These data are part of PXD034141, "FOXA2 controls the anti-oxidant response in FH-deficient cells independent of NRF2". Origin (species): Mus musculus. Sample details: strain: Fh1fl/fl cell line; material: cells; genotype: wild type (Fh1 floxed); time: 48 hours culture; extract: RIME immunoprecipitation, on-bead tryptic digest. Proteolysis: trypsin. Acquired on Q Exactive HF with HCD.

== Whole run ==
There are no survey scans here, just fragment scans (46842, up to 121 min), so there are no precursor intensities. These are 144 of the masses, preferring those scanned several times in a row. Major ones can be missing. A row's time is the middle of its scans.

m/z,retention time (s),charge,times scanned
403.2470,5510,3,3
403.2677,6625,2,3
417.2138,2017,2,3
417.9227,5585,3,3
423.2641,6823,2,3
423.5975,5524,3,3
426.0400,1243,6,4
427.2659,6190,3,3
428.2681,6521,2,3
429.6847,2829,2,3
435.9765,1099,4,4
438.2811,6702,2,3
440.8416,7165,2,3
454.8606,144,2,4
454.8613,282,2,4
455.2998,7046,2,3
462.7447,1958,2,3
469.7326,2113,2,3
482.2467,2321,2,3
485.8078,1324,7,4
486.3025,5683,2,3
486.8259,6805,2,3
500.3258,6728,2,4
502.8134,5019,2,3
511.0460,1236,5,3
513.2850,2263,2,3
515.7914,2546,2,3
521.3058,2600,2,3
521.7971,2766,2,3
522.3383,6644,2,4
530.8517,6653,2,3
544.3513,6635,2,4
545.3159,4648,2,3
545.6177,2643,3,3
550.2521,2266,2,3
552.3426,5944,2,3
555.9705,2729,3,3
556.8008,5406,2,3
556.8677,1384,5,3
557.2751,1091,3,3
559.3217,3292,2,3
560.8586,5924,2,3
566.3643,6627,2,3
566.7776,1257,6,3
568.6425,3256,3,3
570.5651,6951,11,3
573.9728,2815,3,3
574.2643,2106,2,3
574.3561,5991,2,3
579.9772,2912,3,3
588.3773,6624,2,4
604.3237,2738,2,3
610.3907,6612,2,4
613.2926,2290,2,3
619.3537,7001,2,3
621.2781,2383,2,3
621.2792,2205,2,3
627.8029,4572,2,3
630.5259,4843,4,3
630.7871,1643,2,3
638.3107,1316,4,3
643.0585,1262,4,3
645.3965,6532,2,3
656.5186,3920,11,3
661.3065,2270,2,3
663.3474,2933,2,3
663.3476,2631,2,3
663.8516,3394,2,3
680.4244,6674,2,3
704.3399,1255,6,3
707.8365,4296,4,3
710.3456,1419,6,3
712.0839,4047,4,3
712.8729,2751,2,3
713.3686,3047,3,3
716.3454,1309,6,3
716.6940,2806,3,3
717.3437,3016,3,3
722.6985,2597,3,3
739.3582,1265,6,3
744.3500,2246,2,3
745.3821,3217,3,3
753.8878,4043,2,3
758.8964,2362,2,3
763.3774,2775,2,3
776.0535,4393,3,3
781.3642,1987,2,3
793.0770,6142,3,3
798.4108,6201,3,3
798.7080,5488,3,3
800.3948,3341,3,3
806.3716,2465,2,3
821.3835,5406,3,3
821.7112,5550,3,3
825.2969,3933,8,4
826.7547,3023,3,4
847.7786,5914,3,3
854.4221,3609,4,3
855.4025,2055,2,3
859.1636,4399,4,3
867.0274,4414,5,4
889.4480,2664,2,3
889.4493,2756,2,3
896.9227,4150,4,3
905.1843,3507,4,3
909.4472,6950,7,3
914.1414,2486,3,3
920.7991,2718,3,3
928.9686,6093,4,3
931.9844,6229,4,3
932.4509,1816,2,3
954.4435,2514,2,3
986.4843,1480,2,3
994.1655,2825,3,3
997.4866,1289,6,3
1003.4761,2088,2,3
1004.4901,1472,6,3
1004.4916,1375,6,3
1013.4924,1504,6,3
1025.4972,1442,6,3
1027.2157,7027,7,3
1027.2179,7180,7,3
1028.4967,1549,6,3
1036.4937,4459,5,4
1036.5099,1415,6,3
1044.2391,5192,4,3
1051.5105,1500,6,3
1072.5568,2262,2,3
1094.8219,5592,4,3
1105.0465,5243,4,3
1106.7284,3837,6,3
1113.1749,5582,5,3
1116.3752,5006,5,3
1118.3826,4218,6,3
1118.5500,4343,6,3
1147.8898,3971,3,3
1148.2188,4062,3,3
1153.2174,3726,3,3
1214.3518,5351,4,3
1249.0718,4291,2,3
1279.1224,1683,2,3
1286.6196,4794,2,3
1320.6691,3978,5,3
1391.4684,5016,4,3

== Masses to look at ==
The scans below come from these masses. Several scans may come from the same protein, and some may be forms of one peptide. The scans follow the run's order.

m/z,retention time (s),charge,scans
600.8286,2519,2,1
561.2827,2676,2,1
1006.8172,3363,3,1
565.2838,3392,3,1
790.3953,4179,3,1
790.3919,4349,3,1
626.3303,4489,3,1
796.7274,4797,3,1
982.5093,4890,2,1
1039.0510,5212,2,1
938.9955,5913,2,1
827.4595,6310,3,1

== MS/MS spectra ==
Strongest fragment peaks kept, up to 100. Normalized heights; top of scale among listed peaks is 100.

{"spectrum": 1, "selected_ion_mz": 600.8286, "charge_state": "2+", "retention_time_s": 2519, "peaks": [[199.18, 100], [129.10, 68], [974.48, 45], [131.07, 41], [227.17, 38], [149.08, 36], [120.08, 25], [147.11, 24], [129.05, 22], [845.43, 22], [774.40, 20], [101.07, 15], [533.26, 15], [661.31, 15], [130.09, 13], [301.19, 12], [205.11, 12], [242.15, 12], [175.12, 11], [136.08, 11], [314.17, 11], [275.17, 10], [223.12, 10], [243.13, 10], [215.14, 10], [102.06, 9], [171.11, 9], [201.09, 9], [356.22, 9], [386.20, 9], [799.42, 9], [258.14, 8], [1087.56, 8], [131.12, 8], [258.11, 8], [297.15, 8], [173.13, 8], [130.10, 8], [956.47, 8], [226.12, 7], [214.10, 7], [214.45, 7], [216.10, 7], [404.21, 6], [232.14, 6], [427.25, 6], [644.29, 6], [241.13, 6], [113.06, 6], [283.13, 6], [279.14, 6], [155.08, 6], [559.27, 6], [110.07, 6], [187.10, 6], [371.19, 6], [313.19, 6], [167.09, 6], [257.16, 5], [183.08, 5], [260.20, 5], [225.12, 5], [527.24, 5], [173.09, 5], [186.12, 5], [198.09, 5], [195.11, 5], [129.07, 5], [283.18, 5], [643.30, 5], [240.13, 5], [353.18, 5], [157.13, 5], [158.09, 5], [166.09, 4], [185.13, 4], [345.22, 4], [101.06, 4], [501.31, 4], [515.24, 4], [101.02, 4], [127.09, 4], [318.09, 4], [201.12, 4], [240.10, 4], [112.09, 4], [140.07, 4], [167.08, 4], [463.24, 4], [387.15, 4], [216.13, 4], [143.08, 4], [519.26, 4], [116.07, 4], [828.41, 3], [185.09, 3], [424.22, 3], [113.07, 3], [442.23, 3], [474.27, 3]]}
Best candidate: LLEALQEEQK
Reliability: 99%
Fragment annotation: {"y1": 147.11, "y2": 275.17, "y3": 404.21, "y4": 533.26, "y5": 661.31, "y6": 774.40, "y7": 845.43, "y8": 974.48, "y9": 1087.56, "b2": 227.17, "b3": 356.22, "b4": 427.25, "y1-H2O": 129.10, "y1-NH3": 130.09, "y2-H2O": 257.16, "y2-NH3": 258.14, "y3-H2O": 386.20, "y4-H2O": 515.24, "y5-H2O": 643.30, "y5-NH3": 644.29, "y7-NH3": 828.41, "y8-H2O": 956.47, "a2": 199.18, "int ALQ": 313.19, "int LEA": 314.17, "int LQE-H2O": 353.18, "int LQE": 371.19, "int QEE": 387.15, "int EALQ": 442.23, "immonium Q": 101.07, "immonium E": 102.06}

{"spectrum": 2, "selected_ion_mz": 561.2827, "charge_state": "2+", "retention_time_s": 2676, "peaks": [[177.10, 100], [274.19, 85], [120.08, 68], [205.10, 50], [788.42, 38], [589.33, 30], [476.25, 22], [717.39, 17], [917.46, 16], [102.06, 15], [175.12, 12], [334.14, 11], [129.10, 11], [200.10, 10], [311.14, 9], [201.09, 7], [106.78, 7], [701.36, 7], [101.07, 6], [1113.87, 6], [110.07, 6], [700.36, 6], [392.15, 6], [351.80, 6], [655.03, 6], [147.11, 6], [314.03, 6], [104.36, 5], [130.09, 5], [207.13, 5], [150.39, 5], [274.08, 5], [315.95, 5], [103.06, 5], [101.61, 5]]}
Best candidate: GFEAQLSDVR
Reliability: 99%
Fragment annotation: {"y1": 175.12, "y2": 274.19, "y4": 476.25, "y5": 589.33, "y6": 717.39, "y7": 788.42, "y8": 917.46, "b2": 205.10, "b3": 334.14, "y6-NH3": 700.36, "a2": 177.10, "int AQ": 200.10, "int EA": 201.09, "immonium Q": 101.07, "immonium E": 102.06, "immonium F": 120.08}

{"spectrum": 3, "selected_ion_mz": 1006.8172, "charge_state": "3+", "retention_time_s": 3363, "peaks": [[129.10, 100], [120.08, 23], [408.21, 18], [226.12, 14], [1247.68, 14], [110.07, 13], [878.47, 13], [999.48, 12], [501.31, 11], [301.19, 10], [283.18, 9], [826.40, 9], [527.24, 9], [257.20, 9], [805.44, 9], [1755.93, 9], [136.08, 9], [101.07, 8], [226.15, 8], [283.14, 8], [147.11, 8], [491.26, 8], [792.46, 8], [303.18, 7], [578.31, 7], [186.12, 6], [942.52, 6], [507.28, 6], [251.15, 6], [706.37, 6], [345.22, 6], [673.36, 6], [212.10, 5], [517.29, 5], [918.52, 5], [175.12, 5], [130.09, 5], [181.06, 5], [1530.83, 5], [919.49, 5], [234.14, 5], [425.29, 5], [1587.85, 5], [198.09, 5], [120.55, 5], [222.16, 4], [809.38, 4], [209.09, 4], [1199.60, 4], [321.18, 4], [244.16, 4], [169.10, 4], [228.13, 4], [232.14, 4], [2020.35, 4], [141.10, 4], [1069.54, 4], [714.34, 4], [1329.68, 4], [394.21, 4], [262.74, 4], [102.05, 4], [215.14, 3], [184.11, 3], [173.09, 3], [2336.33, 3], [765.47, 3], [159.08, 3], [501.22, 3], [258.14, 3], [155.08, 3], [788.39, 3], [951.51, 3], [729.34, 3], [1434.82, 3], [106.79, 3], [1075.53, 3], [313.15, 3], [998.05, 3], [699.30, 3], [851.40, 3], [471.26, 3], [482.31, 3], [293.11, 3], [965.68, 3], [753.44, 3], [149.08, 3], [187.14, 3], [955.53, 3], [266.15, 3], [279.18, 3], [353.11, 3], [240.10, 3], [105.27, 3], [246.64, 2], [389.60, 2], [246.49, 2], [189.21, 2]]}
Best candidate: no confident match

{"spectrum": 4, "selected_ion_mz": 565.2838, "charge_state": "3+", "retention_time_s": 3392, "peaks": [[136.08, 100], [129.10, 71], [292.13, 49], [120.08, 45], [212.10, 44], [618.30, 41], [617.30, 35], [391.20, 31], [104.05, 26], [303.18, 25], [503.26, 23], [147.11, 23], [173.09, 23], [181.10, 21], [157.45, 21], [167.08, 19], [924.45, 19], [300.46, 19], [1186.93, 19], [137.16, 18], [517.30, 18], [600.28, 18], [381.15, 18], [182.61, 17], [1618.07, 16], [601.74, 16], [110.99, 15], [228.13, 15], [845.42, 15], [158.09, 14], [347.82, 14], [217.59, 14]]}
Best candidate: no reliable match

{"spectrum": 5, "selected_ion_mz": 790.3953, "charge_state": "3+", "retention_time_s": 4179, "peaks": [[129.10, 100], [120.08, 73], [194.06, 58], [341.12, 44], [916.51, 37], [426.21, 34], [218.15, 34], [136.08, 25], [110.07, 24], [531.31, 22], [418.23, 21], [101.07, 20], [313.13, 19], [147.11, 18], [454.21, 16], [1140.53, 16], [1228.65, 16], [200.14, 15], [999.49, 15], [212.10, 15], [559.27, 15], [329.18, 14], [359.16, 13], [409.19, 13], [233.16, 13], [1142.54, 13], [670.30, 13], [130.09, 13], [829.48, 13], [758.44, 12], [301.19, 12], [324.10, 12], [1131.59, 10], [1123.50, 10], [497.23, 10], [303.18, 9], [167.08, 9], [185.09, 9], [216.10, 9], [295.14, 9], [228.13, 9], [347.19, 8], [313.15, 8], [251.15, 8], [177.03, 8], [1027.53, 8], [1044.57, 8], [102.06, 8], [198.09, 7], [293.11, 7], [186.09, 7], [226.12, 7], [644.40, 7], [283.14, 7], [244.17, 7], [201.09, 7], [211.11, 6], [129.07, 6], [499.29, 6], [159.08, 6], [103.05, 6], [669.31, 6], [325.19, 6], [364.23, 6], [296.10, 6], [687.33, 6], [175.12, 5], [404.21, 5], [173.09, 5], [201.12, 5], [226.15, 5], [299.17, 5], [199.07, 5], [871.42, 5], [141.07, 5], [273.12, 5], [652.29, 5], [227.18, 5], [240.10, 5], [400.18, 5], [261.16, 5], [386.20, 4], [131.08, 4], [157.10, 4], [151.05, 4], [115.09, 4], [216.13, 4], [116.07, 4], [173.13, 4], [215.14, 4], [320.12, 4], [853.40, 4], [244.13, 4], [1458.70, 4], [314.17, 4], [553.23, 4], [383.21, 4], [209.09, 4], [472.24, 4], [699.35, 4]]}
Best candidate: unidentified

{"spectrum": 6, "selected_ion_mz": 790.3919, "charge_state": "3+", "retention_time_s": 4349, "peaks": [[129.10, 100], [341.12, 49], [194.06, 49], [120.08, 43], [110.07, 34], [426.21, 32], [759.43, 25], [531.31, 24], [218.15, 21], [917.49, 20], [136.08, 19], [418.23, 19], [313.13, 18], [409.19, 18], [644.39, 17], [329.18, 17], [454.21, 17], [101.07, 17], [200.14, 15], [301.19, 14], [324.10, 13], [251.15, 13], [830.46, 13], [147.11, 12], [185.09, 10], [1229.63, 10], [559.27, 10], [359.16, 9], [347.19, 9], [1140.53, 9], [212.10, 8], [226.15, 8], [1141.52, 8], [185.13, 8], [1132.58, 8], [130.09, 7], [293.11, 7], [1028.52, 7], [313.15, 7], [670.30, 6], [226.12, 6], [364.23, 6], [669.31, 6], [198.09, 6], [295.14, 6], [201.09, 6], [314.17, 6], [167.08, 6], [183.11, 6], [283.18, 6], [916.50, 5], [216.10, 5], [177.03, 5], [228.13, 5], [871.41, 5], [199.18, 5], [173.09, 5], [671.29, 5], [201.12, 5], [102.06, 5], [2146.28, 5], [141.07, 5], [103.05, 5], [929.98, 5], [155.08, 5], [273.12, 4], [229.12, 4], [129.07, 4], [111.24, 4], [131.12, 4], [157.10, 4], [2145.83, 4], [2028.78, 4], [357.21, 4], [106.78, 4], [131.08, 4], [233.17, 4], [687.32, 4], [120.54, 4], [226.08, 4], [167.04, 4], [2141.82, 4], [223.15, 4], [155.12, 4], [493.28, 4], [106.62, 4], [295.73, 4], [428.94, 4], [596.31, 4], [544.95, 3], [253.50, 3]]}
Best candidate: TTLQQDPSAHVYWES(-h2o)LIAEAK
Reliability: 65%
Other possibilities: TTLQQDPSAHVYWE(-h2o)SLIAEAK [10%]; something else [25%]
Positional isomers that this scan does not fully resolve.
Fragment annotation (best match): {"y1": 147.11, "y2": 218.15, "y3": 347.19, "y4": 418.23, "y5": 531.31, "y6": 644.39, "y7(2+)": 357.21, "y10(2+)": 596.31, "b6": 687.32, "b8": 871.41, "y1-H2O": 129.10, "y1-NH3": 130.09, "y2-H2O": 200.14, "y2-NH3": 201.12, "y3-H2O": 329.18, "b2-H2O": 185.09, "b6-NH3": 670.30, "int IAE": 314.17, "immonium Q": 101.07, "immonium E": 102.06, "immonium H": 110.07, "immonium Y": 136.08}

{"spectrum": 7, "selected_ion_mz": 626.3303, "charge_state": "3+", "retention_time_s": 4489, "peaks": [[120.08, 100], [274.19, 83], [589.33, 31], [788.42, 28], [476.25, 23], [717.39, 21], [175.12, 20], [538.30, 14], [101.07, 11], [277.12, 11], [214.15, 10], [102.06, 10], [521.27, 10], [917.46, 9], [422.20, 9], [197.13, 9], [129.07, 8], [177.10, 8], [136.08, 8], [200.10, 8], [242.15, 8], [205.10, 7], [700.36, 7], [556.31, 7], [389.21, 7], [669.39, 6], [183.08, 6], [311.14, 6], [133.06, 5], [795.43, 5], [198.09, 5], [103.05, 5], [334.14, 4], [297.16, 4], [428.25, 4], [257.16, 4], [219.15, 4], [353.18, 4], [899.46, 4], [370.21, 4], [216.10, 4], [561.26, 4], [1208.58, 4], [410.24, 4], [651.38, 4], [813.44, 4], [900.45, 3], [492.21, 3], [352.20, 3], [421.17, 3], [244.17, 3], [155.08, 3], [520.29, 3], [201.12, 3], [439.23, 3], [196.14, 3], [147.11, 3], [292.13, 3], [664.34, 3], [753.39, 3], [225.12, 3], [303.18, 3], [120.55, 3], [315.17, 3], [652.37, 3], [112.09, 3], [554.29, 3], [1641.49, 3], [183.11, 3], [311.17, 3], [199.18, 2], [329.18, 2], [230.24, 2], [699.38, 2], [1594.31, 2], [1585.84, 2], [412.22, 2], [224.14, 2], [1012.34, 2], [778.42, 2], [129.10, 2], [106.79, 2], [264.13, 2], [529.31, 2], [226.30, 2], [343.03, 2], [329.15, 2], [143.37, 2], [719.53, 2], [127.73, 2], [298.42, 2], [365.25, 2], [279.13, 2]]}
Relative to scan 2, the neutral mass is about 755.42 Da heavier. Shared peaks include scan 2's y1, y2, y4, y5, y6, y7 and y8.
Best candidate: QIQSVISGFEAQLSDVR
Reliability: 99%
Fragment annotation: {"y1": 175.12, "y2": 274.19, "y3": 389.21, "y4": 476.25, "y5": 589.33, "y6": 717.39, "y7": 788.42, "y8": 917.46, "y11": 1208.58, "b2": 242.15, "b3": 370.21, "b5": 556.31, "b6": 669.39, "b8": 813.44, "y2-NH3": 257.16, "y6-H2O": 699.38, "y6-NH3": 700.36, "y8-H2O": 899.46, "b2-H2O": 224.14, "b2-NH3": 225.12, "b3-H2O": 352.20, "b3-NH3": 353.18, "b4-H2O": 439.23, "b5-H2O": 538.30, "b6-H2O": 651.38, "b6-NH3": 652.37, "b8-H2O": 795.43, "a1": 101.07, "a2": 214.15, "int GF-CO": 177.10, "int IS-H2O": 183.11, "int QS-H2O": 198.09, "int AQ": 200.10, "int IS": 201.12, "int GF": 205.10, "int QS": 216.10, "int FE": 277.12, "int SGF": 292.13, "int QSV-H2O": 297.16, "int IQS-H2O": 311.17, "int QSV": 315.17, "int IQS": 329.18, "int GFE": 334.14, "int SGFE": 421.17, "int IQSV": 428.25, "immonium E": 102.06, "immonium R-NH3": 112.09, "immonium F": 120.08}

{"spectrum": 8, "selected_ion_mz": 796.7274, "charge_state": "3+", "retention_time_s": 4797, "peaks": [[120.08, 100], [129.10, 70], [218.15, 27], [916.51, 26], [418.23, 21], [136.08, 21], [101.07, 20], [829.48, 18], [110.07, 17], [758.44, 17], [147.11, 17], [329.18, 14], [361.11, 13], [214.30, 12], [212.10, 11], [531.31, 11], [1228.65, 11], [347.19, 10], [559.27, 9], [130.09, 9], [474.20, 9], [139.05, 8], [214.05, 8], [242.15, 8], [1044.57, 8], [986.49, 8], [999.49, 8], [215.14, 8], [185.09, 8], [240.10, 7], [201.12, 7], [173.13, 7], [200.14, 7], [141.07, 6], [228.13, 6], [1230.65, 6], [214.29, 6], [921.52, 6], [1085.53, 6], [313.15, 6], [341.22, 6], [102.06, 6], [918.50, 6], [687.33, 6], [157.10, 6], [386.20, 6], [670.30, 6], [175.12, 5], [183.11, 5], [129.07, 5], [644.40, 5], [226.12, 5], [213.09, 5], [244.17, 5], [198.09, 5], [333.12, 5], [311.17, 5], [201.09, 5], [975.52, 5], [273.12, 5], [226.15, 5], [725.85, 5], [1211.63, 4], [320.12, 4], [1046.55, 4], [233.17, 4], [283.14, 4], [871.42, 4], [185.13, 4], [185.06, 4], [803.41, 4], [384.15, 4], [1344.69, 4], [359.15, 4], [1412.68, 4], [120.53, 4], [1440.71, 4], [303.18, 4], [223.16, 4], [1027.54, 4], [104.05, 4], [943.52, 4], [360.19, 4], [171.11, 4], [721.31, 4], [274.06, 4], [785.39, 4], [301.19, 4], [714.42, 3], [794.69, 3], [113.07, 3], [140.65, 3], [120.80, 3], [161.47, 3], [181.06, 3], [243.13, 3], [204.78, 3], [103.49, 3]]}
Best candidate: TTLQQDPSAHVYWESLIAEAK at M+1
Reliability: 80%
Other possibilities: TTLQQ(deam)DPSAHVYWESLIAEAK [5%]; something else [15%]
The extra dalton could be deamidation or an isotope peak.
Fragment annotation (best match): {"y1": 147.11, "y2": 218.15, "y3": 347.19, "y4": 418.23, "y5": 531.31, "y6": 644.40, "y9": 1046.55, "b6": 687.33, "b8": 871.42, "b19(2+)": 1085.53, "y1-H2O": 129.10, "y1-NH3": 130.09, "y2-H2O": 200.14, "y2-NH3": 201.12, "y3-H2O": 329.18, "b2-H2O": 185.09, "b6-NH3": 670.30, "immonium Q": 101.07, "immonium E": 102.06, "immonium H": 110.07, "immonium Y": 136.08}

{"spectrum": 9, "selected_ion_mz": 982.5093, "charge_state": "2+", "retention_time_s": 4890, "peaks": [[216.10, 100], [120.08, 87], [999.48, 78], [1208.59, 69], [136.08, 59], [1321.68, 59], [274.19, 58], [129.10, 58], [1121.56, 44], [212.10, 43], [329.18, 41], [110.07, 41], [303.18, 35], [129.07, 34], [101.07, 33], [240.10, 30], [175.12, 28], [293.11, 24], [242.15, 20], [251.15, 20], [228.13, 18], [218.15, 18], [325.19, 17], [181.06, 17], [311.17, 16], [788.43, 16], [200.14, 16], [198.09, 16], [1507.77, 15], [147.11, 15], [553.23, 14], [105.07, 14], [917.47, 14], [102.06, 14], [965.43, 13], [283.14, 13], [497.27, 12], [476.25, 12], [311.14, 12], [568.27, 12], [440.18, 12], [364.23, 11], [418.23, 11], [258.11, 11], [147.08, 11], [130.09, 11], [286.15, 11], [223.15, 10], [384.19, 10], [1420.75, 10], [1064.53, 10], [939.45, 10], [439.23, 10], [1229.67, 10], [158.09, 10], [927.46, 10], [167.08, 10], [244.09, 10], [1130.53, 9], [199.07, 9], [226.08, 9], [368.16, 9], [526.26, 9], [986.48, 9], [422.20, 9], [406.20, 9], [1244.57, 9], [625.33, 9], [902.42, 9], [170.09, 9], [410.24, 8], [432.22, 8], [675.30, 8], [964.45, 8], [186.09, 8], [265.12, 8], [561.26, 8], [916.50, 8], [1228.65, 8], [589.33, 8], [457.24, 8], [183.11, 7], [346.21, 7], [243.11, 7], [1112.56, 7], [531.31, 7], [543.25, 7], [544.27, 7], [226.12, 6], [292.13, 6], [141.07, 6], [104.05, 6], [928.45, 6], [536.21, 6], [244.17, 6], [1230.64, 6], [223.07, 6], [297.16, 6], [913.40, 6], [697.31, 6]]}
Relative to scan 7, the neutral mass is about 87.03 Da heavier. Recurring here: that scan's y1, y2, y4, y5, y7, y8 and y11. Shifted by that mass: that scan's b2 to 329.18 (b3 here), b3 to 457.24 (b4 here).
Best candidate: SQIQSVISGFEAQLSDVR
Reliability: 99%
Fragment annotation: {"y1": 175.12, "y2": 274.19, "y4": 476.25, "y5": 589.33, "y7": 788.43, "y8": 917.47, "y9": 1064.53, "y10": 1121.56, "y11": 1208.59, "y12": 1321.68, "y13": 1420.75, "y14": 1507.77, "b2": 216.10, "b3": 329.18, "b4": 457.24, "b5": 544.27, "y1-NH3": 158.09, "b2-H2O": 198.09, "b2-NH3": 199.07, "b3-H2O": 311.17, "b4-H2O": 439.23, "b5-H2O": 526.26, "b6-H2O": 625.33, "int SGF": 292.13, "immonium Q": 101.07, "immonium E": 102.06, "immonium F": 120.08}

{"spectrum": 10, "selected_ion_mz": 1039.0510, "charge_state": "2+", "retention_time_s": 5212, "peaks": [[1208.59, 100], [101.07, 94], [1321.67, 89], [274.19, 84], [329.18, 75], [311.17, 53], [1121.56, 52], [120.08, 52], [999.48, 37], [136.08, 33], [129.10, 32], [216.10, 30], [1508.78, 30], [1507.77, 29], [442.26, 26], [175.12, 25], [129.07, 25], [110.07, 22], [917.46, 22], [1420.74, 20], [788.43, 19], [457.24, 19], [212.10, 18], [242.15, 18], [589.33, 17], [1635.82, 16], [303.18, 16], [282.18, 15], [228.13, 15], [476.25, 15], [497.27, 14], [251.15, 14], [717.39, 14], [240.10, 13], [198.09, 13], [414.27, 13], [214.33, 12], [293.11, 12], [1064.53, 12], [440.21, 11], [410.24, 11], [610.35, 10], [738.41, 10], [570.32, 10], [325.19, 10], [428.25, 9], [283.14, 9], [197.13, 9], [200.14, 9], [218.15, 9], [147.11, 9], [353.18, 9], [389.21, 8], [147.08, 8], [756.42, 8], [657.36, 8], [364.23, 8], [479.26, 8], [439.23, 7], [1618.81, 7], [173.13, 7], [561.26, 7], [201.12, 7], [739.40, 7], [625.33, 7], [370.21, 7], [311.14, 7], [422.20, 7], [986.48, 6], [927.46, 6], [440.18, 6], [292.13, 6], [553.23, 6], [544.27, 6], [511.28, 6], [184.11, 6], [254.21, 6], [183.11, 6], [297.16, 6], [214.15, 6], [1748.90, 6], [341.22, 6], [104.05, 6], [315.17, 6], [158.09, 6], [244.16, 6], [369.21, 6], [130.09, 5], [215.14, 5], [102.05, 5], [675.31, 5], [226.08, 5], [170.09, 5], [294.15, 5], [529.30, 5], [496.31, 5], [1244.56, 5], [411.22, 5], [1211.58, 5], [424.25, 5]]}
Against scan 9, this peptide measures about 113.08 Da heavier. Shared peaks include scan 9's y7, y8, y9, y10, y11, y12, y13 and y14. Shifted by that mass: that scan's b2 to 329.18 (b3 here), b3 to 442.26 (b4 here), b4 to 570.32 (b5 here), b5 to 657.36 (b6 here).
Best candidate: LSQIQSVISGFEAQLSDVR
Reliability: 99%
Fragment annotation: {"y1": 175.12, "y2": 274.19, "y3": 389.21, "y4": 476.25, "y5": 589.33, "y6": 717.39, "y7": 788.43, "y8": 917.46, "y9": 1064.53, "y10": 1121.56, "y11": 1208.59, "y12": 1321.67, "y13": 1420.74, "y14": 1507.77, "y15": 1635.82, "y16": 1748.90, "b2": 201.12, "b3": 329.18, "b4": 442.26, "b5": 570.32, "b6": 657.36, "b7": 756.42, "y1-NH3": 158.09, "y15-NH3": 1618.81, "b2-H2O": 183.11, "b3-H2O": 311.17, "b4-H2O": 424.25, "b7-H2O": 738.41, "b7-NH3": 739.40, "a2": 173.13, "a4": 414.27, "int SQ-H2O": 198.09, "int QI-CO": 214.15, "int SQ": 216.10, "int QI": 242.15, "int SGF": 292.13, "int QSV-H2O": 297.16, "int QSV": 315.17, "int QIQ": 370.21, "int IQSV": 428.25, "int SQIQ": 457.24, "immonium Q": 101.07, "immonium E": 102.05, "immonium F": 120.08, "y14 iso1": 1508.78}

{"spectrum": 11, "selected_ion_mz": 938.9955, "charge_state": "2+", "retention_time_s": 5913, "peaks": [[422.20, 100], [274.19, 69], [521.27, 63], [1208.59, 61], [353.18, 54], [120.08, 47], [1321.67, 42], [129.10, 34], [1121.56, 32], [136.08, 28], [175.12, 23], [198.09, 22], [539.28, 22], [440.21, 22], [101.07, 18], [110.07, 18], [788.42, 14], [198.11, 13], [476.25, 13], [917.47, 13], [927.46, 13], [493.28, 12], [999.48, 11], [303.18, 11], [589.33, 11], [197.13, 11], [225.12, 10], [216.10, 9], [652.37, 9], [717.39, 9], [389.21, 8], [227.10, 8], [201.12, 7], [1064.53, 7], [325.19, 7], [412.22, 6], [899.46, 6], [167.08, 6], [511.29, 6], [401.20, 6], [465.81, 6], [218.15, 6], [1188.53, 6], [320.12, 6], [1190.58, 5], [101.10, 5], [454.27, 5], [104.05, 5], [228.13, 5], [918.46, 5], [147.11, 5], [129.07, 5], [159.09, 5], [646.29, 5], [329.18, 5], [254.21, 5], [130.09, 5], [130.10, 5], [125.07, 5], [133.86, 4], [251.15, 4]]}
Same neutral mass as scan 7, at another charge, but 24 min later. Shared peaks include that scan's y2, y3, y4, y5, y6, y7, y8 and y11.
Best candidate: QIQSVISGFEAQLSDVR
Reliability: 99%
Fragment annotation: {"y1": 175.12, "y2": 274.19, "y3": 389.21, "y4": 476.25, "y5": 589.33, "y6": 717.39, "y7": 788.42, "y8": 917.47, "y9": 1064.53, "y10": 1121.56, "y11": 1208.59, "y12": 1321.67, "y8-H2O": 899.46, "y11-H2O": 1190.58, "b2-NH3": 225.12, "b3-NH3": 353.18, "b4-NH3": 440.21, "b5-NH3": 539.28, "b6-NH3": 652.37, "a1": 101.07, "int QS-H2O": 198.09, "int IS": 201.12, "int QS": 216.10, "int IQS": 329.18, "immonium F": 120.08}

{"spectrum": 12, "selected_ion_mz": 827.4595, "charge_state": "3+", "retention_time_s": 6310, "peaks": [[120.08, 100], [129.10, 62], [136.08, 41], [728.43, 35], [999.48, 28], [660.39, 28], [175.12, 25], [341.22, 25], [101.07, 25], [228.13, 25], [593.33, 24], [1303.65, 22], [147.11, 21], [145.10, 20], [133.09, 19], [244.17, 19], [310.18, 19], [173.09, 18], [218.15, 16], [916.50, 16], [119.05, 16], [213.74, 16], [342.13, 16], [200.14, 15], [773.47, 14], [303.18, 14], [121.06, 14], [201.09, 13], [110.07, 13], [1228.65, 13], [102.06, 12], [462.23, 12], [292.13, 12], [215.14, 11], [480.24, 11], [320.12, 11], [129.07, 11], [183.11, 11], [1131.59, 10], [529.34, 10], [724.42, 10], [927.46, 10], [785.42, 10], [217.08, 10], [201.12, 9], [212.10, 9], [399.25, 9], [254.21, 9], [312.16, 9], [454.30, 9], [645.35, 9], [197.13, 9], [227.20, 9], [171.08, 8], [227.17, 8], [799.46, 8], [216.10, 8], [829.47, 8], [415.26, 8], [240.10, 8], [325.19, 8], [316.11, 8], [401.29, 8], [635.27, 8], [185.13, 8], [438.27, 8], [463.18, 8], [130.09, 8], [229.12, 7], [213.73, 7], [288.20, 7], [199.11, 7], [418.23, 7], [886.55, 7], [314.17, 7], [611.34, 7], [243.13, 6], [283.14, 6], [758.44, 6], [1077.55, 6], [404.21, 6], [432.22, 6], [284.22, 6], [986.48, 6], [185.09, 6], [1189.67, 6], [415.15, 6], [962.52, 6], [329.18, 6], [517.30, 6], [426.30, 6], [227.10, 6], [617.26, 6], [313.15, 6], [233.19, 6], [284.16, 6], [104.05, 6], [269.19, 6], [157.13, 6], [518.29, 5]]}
Best candidate: (pyro)-QVVSTLLINIIPEDYAPLNLSGK
Reliability: 90%
Fragment annotation: {"y1": 147.11, "y5": 518.29, "y7": 728.43, "y8": 799.46, "y9": 962.52, "y10": 1077.55, "y12": 1303.65, "b3": 310.18, "b6": 611.34, "b7": 724.42, "y1-H2O": 129.10, "y1-NH3": 130.09, "b5-H2O": 480.24, "b6-H2O": 593.33, "a2": 183.11, "immonium Q": 101.07, "immonium E": 102.06, "immonium Y": 136.08}

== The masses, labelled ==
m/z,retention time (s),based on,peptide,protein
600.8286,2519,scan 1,LLEALQEEQK,Cep63 (or a close relative)
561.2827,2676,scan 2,GFEAQLSDVR,Krt19 (or a close relative)
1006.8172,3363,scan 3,unknown,-
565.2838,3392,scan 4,unknown,-
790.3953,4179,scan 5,unknown,-
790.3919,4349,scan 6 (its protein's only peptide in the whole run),TTLQQDPSAHVYWES(-h2o)LIAEAK (uncertain),"If1ha3, if the peptide is right (rests on one peptide)"
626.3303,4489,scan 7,QIQSVISGFEAQLSDVR,Krt19 (or a close relative)
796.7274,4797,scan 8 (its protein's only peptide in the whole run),TTLQQDPSAHVYWESLIAEAK at M+1 (uncertain),If1ha3 (rests on one peptide)
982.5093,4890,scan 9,SQIQSVISGFEAQLSDVR,Krt19 (or a close relative)
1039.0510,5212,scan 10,LSQIQSVISGFEAQLSDVR,Krt19 (or a close relative)
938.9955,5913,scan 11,QIQSVISGFEAQLSDVR,Krt19 (or a close relative)
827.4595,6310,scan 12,(pyro)-QVVSTLLINIIPEDYAPLNLSGK,Polr1a

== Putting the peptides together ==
- Scans 2, 7, 9, 10 and 11: 4 peptides of Keratin, type I cytoskeletal 19 (Krt19, P19001). These scans cover residues 338-356 of its 403 residues.